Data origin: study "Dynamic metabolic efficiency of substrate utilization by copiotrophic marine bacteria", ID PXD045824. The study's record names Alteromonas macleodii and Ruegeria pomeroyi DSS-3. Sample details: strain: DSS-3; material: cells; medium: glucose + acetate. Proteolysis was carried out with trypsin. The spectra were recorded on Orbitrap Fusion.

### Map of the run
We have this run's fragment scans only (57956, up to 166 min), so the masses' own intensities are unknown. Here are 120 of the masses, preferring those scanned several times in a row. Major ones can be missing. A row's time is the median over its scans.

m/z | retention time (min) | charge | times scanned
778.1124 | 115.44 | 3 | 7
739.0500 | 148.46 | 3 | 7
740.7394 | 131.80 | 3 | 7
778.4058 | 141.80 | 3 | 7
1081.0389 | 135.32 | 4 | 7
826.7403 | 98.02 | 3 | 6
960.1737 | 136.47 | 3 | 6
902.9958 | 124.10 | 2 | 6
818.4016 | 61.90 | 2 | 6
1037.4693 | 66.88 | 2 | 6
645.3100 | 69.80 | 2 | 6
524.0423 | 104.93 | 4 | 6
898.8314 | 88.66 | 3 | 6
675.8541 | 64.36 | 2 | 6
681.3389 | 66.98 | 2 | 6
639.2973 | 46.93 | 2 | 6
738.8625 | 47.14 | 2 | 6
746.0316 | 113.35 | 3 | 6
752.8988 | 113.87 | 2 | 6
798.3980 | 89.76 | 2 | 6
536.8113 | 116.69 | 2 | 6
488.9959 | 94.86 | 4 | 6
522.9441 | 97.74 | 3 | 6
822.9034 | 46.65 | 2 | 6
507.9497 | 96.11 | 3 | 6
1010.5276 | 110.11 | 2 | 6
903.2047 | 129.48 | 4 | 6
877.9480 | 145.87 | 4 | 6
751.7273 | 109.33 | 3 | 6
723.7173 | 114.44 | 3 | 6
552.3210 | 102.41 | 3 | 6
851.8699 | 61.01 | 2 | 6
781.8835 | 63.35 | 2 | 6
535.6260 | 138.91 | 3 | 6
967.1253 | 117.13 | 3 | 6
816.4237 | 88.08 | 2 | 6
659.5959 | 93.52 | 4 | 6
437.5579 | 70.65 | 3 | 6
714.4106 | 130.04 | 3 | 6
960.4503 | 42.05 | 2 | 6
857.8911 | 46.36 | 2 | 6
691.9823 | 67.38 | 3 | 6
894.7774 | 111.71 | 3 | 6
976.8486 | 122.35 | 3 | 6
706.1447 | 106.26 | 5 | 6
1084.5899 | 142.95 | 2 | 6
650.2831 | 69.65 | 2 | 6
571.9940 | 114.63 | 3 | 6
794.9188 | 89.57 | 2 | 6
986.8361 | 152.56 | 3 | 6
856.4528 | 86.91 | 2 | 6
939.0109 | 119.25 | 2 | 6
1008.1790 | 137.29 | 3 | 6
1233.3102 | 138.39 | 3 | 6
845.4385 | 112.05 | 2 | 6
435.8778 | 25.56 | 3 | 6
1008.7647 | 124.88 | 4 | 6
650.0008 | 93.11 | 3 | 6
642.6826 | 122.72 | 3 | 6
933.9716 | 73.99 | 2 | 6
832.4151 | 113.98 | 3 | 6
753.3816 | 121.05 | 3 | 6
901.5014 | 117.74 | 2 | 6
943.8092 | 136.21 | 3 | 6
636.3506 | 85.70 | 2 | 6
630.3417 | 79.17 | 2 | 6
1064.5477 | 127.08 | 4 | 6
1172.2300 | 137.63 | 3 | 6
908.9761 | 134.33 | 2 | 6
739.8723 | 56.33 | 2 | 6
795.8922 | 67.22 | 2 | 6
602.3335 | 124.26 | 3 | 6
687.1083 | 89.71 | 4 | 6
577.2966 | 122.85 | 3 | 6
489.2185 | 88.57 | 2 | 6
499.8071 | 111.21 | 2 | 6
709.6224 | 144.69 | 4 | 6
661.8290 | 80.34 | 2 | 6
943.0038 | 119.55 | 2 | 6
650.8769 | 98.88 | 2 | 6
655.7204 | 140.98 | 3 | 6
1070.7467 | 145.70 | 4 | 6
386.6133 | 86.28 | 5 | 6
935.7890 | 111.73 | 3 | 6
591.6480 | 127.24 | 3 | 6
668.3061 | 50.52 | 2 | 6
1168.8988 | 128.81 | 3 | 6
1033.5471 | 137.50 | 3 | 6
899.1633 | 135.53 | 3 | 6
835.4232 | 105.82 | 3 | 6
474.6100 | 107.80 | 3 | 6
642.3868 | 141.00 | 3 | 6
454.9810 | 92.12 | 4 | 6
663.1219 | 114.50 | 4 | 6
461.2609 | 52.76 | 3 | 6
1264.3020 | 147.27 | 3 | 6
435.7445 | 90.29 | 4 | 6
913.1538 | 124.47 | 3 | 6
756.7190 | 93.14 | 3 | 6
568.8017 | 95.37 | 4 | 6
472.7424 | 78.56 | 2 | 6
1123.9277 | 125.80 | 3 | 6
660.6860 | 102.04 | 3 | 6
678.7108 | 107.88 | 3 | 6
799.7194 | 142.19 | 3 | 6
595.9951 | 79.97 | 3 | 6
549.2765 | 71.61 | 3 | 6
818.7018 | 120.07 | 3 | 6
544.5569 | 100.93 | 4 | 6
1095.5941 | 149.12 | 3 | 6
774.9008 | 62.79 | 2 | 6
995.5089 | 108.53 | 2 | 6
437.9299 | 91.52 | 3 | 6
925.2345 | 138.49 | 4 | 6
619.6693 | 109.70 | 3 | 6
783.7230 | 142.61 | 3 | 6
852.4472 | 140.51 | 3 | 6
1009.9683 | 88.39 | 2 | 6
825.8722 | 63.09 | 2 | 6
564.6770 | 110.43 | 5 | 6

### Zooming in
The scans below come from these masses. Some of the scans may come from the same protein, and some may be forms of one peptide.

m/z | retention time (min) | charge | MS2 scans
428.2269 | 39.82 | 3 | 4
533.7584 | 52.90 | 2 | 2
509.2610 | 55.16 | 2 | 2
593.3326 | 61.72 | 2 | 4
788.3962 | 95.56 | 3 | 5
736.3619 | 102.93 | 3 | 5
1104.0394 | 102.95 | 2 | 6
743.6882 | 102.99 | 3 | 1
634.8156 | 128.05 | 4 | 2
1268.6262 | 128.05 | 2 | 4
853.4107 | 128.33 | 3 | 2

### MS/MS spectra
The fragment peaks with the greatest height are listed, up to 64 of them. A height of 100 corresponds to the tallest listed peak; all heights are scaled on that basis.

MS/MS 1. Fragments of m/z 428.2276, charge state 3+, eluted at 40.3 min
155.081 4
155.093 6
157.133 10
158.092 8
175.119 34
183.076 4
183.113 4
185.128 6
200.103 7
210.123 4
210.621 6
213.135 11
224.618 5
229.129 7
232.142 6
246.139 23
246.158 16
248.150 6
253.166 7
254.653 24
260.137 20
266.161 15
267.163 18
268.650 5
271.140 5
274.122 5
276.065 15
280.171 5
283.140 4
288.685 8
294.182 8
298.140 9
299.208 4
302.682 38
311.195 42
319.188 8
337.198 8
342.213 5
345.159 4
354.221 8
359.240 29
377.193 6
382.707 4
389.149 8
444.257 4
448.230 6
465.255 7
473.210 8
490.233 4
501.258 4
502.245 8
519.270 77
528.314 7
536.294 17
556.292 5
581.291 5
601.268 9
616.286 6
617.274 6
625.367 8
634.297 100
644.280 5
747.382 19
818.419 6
Suggested sequence: HKAQALDC(cam)LAR [0.99]
From: Manganese ABC transporter, ATP-binding protein (sitB, Q5LN47)
Peaks accounted for: 157.133 (AL-CO internal), 158.092 (y1-NH3), 175.119 (y1), 185.128 (AL internal), 200.103 (AQ internal), 224.618 (b4-NH3^2+), 229.129 (y2-NH3), 246.158 (y2), 248.150 (b2-H2O), 260.137 (y4^2+), 266.161 (b2), 268.650 (b5^2+), 271.140 (AQA internal), 274.122 (C(cam)L internal), 276.065 (DC(cam) internal), 319.188 (b3-H2O), 337.198 (b3), 342.213 (y3-NH3), 345.159 (C(cam)LA internal), 359.240 (y3), 382.707 (b7^2+), 389.149 (LDC(cam) internal), 448.230 (b4-NH3), 465.255 (b4), 501.258 (y4-H2O), 502.245 (y4-NH3), 519.270 (y4), 536.294 (b5), 616.286 (y5-H2O), 617.274 (y5-NH3), 634.297 (y5), 747.382 (y6), 818.419 (y7)

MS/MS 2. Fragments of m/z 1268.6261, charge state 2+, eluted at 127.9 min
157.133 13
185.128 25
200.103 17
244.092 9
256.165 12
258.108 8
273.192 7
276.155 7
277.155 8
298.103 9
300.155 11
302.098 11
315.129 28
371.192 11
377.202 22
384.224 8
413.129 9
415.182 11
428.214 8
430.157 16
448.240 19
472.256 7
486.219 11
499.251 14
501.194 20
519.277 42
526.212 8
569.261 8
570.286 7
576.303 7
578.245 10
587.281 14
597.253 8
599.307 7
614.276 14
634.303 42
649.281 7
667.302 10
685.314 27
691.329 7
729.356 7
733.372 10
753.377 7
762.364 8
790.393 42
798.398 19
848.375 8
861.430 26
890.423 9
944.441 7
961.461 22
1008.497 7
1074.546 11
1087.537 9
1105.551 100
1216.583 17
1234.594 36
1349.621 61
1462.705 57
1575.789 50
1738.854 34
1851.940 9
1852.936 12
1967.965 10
Suggested sequence: ALAQDADLYLLDEPFAGVDAATEK [0.99]
From: Manganese ABC transporter, ATP-binding protein (sitB, Q5LN47)
Peaks accounted for: 157.133 (a2), 185.128 (b2), 200.103 (AQ internal), 244.092 (QD internal), 256.165 (b3), 258.108 (DAA internal), 276.155 (y2), 277.155 (LY internal), 300.155 (ADL internal), 302.098 (DAD internal), 315.129 (AQD internal), 377.202 (y3), 384.224 (b4), 415.182 (DADL internal), 428.214 (LAQD internal), 430.157 (QDAD internal), 448.240 (y4), 472.256 (PFAGV internal), 499.251 (b5), 519.277 (y5), 570.286 (b6), 587.281 (PFAGVD internal), 634.303 (y6), 667.302 (b7-H2O), 685.314 (b7), 733.372 (y7), 790.393 (y8), 798.398 (b8), 861.430 (y9), 944.441 (b9-NH3), 961.461 (b9), 1008.497 (y10), 1074.546 (b10), 1087.537 (y11-H2O), 1105.551 (y11), 1216.583 (y12-H2O), 1234.594 (y12), 1349.621 (y13), 1462.705 (y14), 1575.789 (y15), 1738.854 (y16), 1851.940 (y17), 1852.936 (y17 isotope)

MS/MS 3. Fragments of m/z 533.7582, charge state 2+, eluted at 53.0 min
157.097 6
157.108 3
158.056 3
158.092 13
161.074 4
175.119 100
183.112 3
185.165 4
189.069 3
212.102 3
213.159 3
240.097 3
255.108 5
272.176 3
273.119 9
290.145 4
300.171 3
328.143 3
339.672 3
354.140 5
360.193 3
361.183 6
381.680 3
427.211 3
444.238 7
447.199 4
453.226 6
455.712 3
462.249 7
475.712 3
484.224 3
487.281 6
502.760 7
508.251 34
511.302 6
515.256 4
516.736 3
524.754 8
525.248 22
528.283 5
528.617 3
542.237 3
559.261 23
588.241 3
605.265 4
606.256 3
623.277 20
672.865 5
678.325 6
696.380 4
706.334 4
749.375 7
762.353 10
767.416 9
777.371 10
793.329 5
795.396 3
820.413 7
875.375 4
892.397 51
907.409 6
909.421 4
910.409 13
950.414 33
Suggested sequence: VGMRDFADR [0.99]
From: Manganese ABC transporter, ATP-binding protein (sitB, Q5LN47)
Peaks accounted for: 157.097 (b2), 157.108 (y1-H2O), 158.092 (y1-NH3), 161.074 (GM-CO internal), 175.119 (y1), 189.069 (GM internal), 273.119 (y2-NH3), 290.145 (y2), 361.183 (y3), 381.680 (y6-NH3^2+), 427.211 (b4-NH3), 444.238 (b4), 447.199 (y7-NH3^2+), 455.712 (y7^2+), 475.712 (y8-NH3^2+), 484.224 (y8^2+), 508.251 (y4), 524.754 (precursor-H2O^2+), 525.248 (precursor-NH3^2+), 542.237 (b5-NH3), 559.261 (b5), 605.265 (y5-H2O), 606.256 (y5-NH3), 623.277 (y5), 706.334 (b6), 749.375 (a7), 762.353 (y6-NH3), 777.371 (b7), 875.375 (b8-NH3), 892.397 (b8), 950.414 (y8-NH3)

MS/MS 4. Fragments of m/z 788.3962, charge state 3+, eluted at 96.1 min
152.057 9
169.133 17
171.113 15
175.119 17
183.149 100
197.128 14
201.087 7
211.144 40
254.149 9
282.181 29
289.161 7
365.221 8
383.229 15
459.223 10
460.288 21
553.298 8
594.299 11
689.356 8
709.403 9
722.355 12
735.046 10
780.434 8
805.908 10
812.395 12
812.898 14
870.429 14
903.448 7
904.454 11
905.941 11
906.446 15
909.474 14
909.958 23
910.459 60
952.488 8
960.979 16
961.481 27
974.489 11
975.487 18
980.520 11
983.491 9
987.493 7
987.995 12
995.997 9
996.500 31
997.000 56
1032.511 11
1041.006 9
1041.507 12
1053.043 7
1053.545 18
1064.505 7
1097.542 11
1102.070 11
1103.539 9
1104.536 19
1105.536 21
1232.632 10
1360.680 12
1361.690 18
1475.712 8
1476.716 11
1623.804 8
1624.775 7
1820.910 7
Suggested sequence: RVAEGPVAEAFTADNLQAAYGGR [0.90]
From: Manganese ABC transporter, ATP-binding protein (sitB, Q5LN47)
Peaks accounted for: 175.119 (y1), 289.161 (y3), 594.299 (y6), 709.403 (b7), 722.355 (y7), 780.434 (b8), 812.898 (b16-NH3^2+), 909.474 (b9), 980.520 (b10), 1064.505 (y10), 1623.804 (b16-H2O), 1624.775 (b16-NH3)

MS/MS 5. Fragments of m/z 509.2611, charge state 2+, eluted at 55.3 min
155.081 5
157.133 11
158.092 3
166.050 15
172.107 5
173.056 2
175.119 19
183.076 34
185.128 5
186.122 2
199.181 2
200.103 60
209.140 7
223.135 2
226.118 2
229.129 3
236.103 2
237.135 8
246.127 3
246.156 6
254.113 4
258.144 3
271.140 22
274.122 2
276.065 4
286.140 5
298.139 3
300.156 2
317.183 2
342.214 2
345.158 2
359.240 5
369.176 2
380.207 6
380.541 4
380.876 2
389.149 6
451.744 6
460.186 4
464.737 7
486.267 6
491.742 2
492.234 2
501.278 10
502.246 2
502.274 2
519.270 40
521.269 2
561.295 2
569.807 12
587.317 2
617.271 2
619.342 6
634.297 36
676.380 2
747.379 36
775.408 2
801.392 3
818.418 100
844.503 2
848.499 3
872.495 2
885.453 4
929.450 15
Relative to scan 1, the neutral mass is about 265.15 Da lighter. Recurring here: that scan's y1, y2, y3, y4, y5, y6 and y7. Shifted by that mass: that scan's b4 to 200.103 (b2 here), b5 to 271.140 (b3 here).
Suggested sequence: AQALDC(cam)LAR [0.99]
From: Manganese ABC transporter, ATP-binding protein (sitB, Q5LN47)
Peaks accounted for: 157.133 (AL-CO internal), 158.092 (y1-NH3), 172.107 (a2), 175.119 (y1), 183.076 (b2-NH3), 185.128 (AL internal), 200.103 (b2), 229.129 (y2-NH3), 246.127 (C(cam)L-CO internal), 246.156 (y2), 254.113 (b3-NH3), 271.140 (b3), 274.122 (C(cam)L internal), 276.065 (DC(cam) internal), 300.156 (ALD internal), 342.214 (y3-NH3), 345.158 (C(cam)LA internal), 359.240 (y3), 389.149 (LDC(cam) internal), 460.186 (ALDC(cam) internal), 464.737 (y8-H2O^2+), 502.246 (y4-NH3), 519.270 (y4), 617.271 (y5-NH3), 634.297 (y5), 747.379 (y6), 801.392 (y7-NH3), 818.418 (y7), 929.450 (y8-NH3)

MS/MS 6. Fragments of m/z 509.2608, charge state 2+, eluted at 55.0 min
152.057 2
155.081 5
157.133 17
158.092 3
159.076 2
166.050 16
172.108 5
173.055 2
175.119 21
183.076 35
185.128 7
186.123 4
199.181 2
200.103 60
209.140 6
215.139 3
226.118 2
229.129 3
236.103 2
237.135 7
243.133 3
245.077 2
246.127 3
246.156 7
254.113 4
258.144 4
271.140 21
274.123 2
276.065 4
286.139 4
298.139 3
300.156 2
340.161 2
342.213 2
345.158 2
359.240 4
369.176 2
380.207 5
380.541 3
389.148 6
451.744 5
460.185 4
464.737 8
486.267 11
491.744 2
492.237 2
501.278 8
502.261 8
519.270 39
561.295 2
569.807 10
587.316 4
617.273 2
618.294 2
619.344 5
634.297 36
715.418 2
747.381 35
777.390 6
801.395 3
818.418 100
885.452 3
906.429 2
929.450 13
The same precursor as scan 5 and at about the same time. The peaks in common include scan 5's b3, y1, y2, y3, y4, y5, y6 and y7.
Suggested sequence: AQALDC(cam)LAR [0.99]
From: Manganese ABC transporter, ATP-binding protein (sitB, Q5LN47)
Peaks accounted for: 157.133 (AL-CO internal), 158.092 (y1-NH3), 172.108 (a2), 175.119 (y1), 183.076 (b2-NH3), 185.128 (AL internal), 200.103 (b2), 229.129 (y2-NH3), 246.127 (C(cam)L-CO internal), 246.156 (y2), 254.113 (b3-NH3), 271.140 (b3), 274.123 (C(cam)L internal), 276.065 (DC(cam) internal), 300.156 (ALD internal), 342.213 (y3-NH3), 345.158 (C(cam)LA internal), 359.240 (y3), 389.148 (LDC(cam) internal), 460.185 (ALDC(cam) internal), 464.737 (y8-H2O^2+), 519.270 (y4), 617.273 (y5-NH3), 634.297 (y5), 747.381 (y6), 801.395 (y7-NH3), 818.418 (y7), 929.450 (y8-NH3)

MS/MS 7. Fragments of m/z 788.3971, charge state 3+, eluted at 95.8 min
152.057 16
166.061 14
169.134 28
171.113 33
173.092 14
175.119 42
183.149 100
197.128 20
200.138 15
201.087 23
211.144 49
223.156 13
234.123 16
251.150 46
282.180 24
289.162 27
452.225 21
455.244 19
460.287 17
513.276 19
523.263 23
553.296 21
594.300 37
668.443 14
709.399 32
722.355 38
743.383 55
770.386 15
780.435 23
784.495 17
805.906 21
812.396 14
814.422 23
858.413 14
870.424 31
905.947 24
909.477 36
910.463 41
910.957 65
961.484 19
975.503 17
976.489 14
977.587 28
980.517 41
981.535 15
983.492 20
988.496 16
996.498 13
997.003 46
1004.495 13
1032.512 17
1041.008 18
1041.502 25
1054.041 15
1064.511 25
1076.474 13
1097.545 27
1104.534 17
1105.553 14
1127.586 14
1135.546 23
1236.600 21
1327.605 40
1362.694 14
The same precursor as scan 4 and at about the same time. The peaks in common include scan 4's b8, b9, b10, y1, y3, y6, y7 and y10.
Suggested sequence: RVAEGPVAEAFTADNLQAAYGGR [0.99]
From: Manganese ABC transporter, ATP-binding protein (sitB, Q5LN47)
Peaks accounted for: 175.119 (y1), 289.162 (y3), 452.225 (y4), 455.244 (b9^2+), 513.276 (b5), 523.263 (y5), 594.300 (y6), 709.399 (b7), 722.355 (y7), 780.435 (b8), 909.477 (b9), 980.517 (b10), 1064.511 (y10), 1127.586 (b11), 1135.546 (y11), 1236.600 (y12)

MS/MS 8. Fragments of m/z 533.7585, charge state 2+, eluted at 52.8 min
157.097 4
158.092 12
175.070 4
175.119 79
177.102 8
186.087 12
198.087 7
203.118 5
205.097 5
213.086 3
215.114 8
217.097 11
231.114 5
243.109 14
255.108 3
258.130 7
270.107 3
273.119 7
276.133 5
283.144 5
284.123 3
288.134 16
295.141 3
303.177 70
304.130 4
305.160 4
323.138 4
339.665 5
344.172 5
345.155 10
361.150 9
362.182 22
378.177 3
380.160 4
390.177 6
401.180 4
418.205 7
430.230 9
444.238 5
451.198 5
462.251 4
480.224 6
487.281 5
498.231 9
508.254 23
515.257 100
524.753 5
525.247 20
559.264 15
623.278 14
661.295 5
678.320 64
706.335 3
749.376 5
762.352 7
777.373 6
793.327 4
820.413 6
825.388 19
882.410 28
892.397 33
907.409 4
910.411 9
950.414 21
The same precursor as scan 3 and at about the same time. The peaks in common include that scan's b4, b5, b6, b7, b8, y1, y4 and y5.
Suggested sequence: VGMRDFADR [0.99]
From: Manganese ABC transporter, ATP-binding protein (sitB, Q5LN47)
Peaks accounted for: 157.097 (b2), 158.092 (y1-NH3), 175.119 (y1), 273.119 (y2-NH3), 288.134 (b3), 345.155 (b6-NH3^2+), 444.238 (b4), 508.254 (y4), 524.753 (precursor-H2O^2+), 525.247 (precursor-NH3^2+), 559.264 (b5), 623.278 (y5), 706.335 (b6), 749.376 (a7), 762.352 (y6-NH3), 777.373 (b7), 892.397 (b8), 910.411 (y7), 950.414 (y8-NH3)
Probable second peptide in the scan: GGAGFYPDGAR/2 at m/z 534.25, with 186.087 (b3), 243.109 (b4), 303.177 (y3), 390.177 (b5), 418.205 (y4), 515.257 (y5), 678.320 (y6), 825.388 (y7), 882.410 (y8)

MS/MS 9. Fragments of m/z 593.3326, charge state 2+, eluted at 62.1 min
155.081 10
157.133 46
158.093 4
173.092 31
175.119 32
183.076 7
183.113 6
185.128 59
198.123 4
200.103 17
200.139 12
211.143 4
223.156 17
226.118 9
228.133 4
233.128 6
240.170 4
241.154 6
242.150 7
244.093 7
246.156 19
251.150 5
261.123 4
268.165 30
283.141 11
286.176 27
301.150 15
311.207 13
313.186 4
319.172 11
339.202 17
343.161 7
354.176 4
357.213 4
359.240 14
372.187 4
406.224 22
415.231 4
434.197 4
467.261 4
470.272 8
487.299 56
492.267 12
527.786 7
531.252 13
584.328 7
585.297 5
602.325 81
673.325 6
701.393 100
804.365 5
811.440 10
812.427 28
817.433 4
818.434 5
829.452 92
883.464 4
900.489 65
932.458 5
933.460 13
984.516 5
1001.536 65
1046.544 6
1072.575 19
Suggested sequence: LATAQVDQLAR [0.99]
From: Manganese ABC transporter, ATP-binding protein (sitB, Q5LN47)
Peaks accounted for: 155.081 (AT-H2O internal), 157.133 (a2), 158.093 (y1-NH3), 173.092 (AT internal), 175.119 (y1), 185.128 (b2), 200.103 (AQ internal), 200.139 (QV-CO internal), 228.133 (QV internal), 242.150 (QL internal), 244.093 (DQ internal), 246.156 (y2), 268.165 (b3-H2O), 283.141 (TAQ-H2O internal), 286.176 (b3), 301.150 (TAQ internal), 313.186 (QLA internal), 339.202 (b4-H2O), 343.161 (QVD internal), 357.213 (b4), 359.240 (y3), 372.187 (ATAQ internal), 406.224 (y7-H2O^2+), 415.231 (y7^2+), 467.261 (b5-H2O), 470.272 (y4-NH3), 487.299 (y4), 492.267 (y9-H2O^2+), 527.786 (y10-H2O^2+), 584.328 (precursor-H2O^2+), 585.297 (y5-NH3), 602.325 (y5), 701.393 (y6), 811.440 (y7-H2O), 812.427 (y7-NH3), 829.452 (y7), 883.464 (y8-NH3), 900.489 (y8), 984.516 (y9-NH3), 1001.536 (y9), 1072.575 (y10)

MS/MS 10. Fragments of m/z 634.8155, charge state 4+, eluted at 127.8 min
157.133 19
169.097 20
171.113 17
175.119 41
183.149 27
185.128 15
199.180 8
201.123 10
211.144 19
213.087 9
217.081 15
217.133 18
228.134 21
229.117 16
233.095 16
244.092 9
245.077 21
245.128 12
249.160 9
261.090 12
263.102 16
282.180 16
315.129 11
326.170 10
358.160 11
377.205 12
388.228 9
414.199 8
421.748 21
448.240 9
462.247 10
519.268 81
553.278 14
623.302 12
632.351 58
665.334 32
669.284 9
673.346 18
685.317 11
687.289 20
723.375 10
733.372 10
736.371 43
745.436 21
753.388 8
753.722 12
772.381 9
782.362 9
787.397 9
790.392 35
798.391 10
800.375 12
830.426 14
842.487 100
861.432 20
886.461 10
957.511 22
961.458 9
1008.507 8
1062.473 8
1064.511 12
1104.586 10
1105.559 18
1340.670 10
The same neutral mass as scan 2, in a different charge state and at about the same time. Shared peaks include scan 2's y3, y4, y5, y7, y8, y9, y10 and y11.
Suggested sequence: ALAQDADLYLLDEPFAGVDAATEK [0.99]
From: Manganese ABC transporter, ATP-binding protein (sitB, Q5LN47)
Peaks accounted for: 157.133 (a2), 185.128 (b2), 315.129 (AQD internal), 358.160 (LDE internal), 377.205 (y3), 448.240 (y4), 519.268 (y5), 553.278 (y11^2+), 685.317 (b7), 733.372 (y7), 772.381 (y8-H2O), 790.392 (y8), 798.391 (b8), 861.432 (y9), 961.458 (b9), 1008.507 (y10), 1105.559 (y11)
Probable second peptide in the scan: VQADGSELFDPLLGTWR/3 at m/z 635.32, with 175.119 (y1), 228.134 (b2), 414.199 (b4), 462.247 (y3), 632.351 (y5), 687.289 (b7), 745.436 (y6), 800.375 (b8), 842.487 (y7), 957.511 (y8), 1062.473 (b10), 1104.586 (y9)

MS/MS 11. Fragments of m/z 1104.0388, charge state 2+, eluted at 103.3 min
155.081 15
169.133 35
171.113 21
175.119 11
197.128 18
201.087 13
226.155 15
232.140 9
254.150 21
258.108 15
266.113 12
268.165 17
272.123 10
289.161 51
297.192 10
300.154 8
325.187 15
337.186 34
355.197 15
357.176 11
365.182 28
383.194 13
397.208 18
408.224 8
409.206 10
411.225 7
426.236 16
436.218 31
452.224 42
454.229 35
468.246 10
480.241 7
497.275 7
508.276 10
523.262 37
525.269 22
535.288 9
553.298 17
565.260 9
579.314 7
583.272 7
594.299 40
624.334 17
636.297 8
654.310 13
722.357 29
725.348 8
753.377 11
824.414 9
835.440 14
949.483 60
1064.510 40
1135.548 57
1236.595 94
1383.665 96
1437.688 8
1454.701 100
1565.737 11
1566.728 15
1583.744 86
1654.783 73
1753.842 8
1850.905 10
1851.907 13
Compared with scan 4, this peptide measures about 156.10 Da lighter. The peaks in common include that scan's y1, y3, y6, y7 and y10. Moved by the same mass: scan 4's b7 to 553.298 (b6 here), b8 to 624.334 (b7 here), b9 to 753.377 (b8 here), b10 to 824.414 (b9 here).
Suggested sequence: VAEGPVAEAFTADNLQAAYGGR [0.99]
From: Manganese ABC transporter, ATP-binding protein (sitB, Q5LN47)
Peaks accounted for: 155.081 (GP internal), 169.133 (PV-CO internal), 171.113 (b2), 175.119 (y1), 197.128 (PV internal), 201.087 (AE internal), 232.140 (y2), 254.150 (GPV internal), 258.108 (AEG internal), 268.165 (PVA internal), 272.123 (AEA internal), 289.161 (y3), 300.154 (b3), 325.187 (GPVA internal), 357.176 (b4), 383.194 (EGPV internal), 397.208 (PVAE internal), 426.236 (a5), 436.218 (b5-H2O), 452.224 (y4), 454.229 (b5), 468.246 (PVAEA internal), 523.262 (y5), 535.288 (b6-H2O), 553.298 (b6), 594.299 (y6), 624.334 (b7), 722.357 (y7), 753.377 (b8), 824.414 (b9), 835.440 (y8), 949.483 (y9), 1064.510 (y10), 1135.548 (y11), 1236.595 (y12), 1383.665 (y13), 1454.701 (y14), 1565.737 (y15-H2O), 1566.728 (y15-NH3), 1583.744 (y15), 1654.783 (y16), 1753.842 (y17), 1850.905 (y18), 1851.907 (y18 isotope)

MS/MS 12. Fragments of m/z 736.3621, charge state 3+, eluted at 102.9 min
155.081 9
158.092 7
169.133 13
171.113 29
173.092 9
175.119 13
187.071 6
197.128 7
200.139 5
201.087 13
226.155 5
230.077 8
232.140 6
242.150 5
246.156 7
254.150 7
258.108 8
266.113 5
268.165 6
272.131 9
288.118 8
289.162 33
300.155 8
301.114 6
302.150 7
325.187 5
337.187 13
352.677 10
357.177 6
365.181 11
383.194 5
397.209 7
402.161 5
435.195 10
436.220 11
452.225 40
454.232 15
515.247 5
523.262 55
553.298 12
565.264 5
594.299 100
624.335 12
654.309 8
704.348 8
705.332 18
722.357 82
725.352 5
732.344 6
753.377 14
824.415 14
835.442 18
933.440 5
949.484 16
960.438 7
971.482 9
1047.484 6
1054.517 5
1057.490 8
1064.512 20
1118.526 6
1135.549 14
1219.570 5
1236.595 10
The same neutral mass as scan 11, at another charge and at about the same time. Shared peaks include scan 11's y5, y6, y7, y8, y9, y10, y11 and y12.
Suggested sequence: VAEGPVAEAFTADNLQAAYGGR [0.99]
From: Manganese ABC transporter, ATP-binding protein (sitB, Q5LN47)
Peaks accounted for: 155.081 (GP internal), 158.092 (y1-NH3), 169.133 (PV-CO internal), 171.113 (b2), 173.092 (TA internal), 175.119 (y1), 187.071 (EG internal), 197.128 (PV internal), 201.087 (AE internal), 230.077 (DN internal), 232.140 (y2), 242.150 (LQ internal), 254.150 (GPV internal), 258.108 (AEG internal), 268.165 (PVA internal), 288.118 (TAD internal), 289.162 (y3), 300.155 (b3), 301.114 (ADN internal), 325.187 (GPVA internal), 357.177 (b4), 383.194 (EGPV internal), 397.209 (PVAE internal), 402.161 (TADN internal), 435.195 (y4-NH3), 436.220 (b5-H2O), 452.225 (y4), 454.232 (b5), 523.262 (y5), 553.298 (b6), 594.299 (y6), 624.335 (b7), 705.332 (y7-NH3), 722.357 (y7), 753.377 (b8), 824.415 (b9), 835.442 (y8), 949.484 (y9), 971.482 (b10), 1047.484 (y10-NH3), 1064.512 (y10), 1118.526 (y11-NH3), 1135.549 (y11), 1219.570 (y12-NH3), 1236.595 (y12)

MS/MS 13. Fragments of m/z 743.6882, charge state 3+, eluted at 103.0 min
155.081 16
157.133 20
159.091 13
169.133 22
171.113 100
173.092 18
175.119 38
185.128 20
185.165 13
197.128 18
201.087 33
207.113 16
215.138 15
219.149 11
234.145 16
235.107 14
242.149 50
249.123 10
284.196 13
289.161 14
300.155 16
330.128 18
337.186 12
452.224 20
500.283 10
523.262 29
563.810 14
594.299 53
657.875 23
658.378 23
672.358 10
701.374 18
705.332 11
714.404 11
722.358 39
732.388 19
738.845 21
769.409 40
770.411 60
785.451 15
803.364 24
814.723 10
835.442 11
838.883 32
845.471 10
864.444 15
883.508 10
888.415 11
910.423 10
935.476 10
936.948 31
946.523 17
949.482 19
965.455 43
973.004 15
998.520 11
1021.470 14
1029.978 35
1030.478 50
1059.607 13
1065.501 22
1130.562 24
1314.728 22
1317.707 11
Against scan 12, the neutral mass is about 21.98 Da heavier. The peaks in common include scan 12's y1, y3, y4, y5, y6, y7, y8 and y9.
Suggested sequence: VAEGPVAEAFTADNLQAAYGGR + a sodium ion in place of a proton (+21.982 Da) (site open) [0.90]
From: Manganese ABC transporter, ATP-binding protein (sitB, Q5LN47)
Peaks accounted for: 155.081 (GP internal), 169.133 (PV-CO internal), 171.113 (b2), 173.092 (TA internal), 175.119 (y1), 197.128 (PV internal), 201.087 (AE internal), 207.113 (AY-CO internal), 235.107 (AY internal), 242.149 (LQ internal), 249.123 (FT internal), 289.161 (y3), 300.155 (b3), 452.224 (y4), 523.262 (y5), 594.299 (y6), 705.332 (y7-NH3), 722.358 (y7), 738.845 (y14^2+), 803.364 (y15^2+), 835.442 (y8), 838.883 (y16^2+), 888.415 (y17^2+), 936.948 (y18^2+), 949.482 (y9), 965.455 (y19^2+), 1021.470 (y20-NH3^2+), 1029.978 (y20^2+), 1030.478 (y20^2+ isotope), 1065.501 (y21^2+)

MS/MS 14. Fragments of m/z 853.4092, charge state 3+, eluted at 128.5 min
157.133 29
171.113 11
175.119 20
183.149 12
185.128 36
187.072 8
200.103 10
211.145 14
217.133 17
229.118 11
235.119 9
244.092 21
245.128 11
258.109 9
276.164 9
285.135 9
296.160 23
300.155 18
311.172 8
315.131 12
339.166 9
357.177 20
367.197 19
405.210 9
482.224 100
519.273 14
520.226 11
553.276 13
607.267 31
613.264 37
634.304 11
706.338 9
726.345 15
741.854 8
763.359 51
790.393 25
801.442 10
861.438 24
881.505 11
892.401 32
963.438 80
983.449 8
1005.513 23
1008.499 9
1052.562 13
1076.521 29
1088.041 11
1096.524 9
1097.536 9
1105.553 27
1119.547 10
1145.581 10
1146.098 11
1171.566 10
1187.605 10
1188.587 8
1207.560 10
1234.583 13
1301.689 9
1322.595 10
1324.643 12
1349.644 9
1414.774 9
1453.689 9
Suggested sequence: none found

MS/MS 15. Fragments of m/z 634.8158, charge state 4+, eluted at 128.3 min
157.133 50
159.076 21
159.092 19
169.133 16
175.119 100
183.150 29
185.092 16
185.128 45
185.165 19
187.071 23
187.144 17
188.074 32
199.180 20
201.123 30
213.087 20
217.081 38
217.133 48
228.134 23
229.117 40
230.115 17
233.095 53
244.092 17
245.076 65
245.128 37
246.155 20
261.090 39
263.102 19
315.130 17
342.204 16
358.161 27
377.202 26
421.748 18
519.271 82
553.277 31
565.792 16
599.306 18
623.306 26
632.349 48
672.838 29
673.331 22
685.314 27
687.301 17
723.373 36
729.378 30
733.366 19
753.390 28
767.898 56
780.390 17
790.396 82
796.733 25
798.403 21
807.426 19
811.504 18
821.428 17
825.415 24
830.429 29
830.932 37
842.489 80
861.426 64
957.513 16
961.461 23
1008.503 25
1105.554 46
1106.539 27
The same precursor as scan 10. Shared peaks include scan 10's y3, y5, y7, y8, y9, y10, y11 and y11^2+.
Suggested sequence: ALAQDADLYLLDEPFAGVDAATEK [0.90]
From: Manganese ABC transporter, ATP-binding protein (sitB, Q5LN47)
Peaks accounted for: 157.133 (a2), 185.128 (b2), 228.134 (AGV internal), 315.130 (AQD internal), 342.204 (LLD internal), 358.161 (LDE internal), 377.202 (y3), 519.271 (y5), 553.277 (y11^2+), 685.314 (b7), 733.366 (y7), 780.390 (b8-H2O), 790.396 (y8), 798.403 (b8), 861.426 (y9), 961.461 (b9), 1008.503 (y10), 1105.554 (y11)

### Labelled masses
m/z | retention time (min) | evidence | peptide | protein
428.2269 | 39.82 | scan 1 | HKAQALDC(cam)LAR | sitB
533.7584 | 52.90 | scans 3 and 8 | VGMRDFADR | sitB
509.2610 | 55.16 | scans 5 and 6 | AQALDC(cam)LAR | sitB
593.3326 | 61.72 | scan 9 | LATAQVDQLAR | sitB
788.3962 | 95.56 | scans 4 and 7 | RVAEGPVAEAFTADNLQAAYGGR | sitB
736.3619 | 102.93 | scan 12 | VAEGPVAEAFTADNLQAAYGGR | sitB
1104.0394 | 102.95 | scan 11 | VAEGPVAEAFTADNLQAAYGGR | sitB
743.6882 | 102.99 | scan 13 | VAEGPVAEAFTADNLQAAYGGR + a sodium ion in place of a proton (+21.982 Da) (site open) | sitB
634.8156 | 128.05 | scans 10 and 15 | ALAQDADLYLLDEPFAGVDAATEK | sitB
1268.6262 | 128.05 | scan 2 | ALAQDADLYLLDEPFAGVDAATEK | sitB
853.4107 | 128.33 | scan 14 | no label | -

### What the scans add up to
- Scans 1, 2, 3, 4, 5, 6, 7, 8, 9, 10, 11, 12, 13 and 15: 7 peptides of Manganese ABC transporter, ATP-binding protein (sitB, Q5LN47). These scans cover residues 131-150, 168-191 and 231-264 of its 267 residues.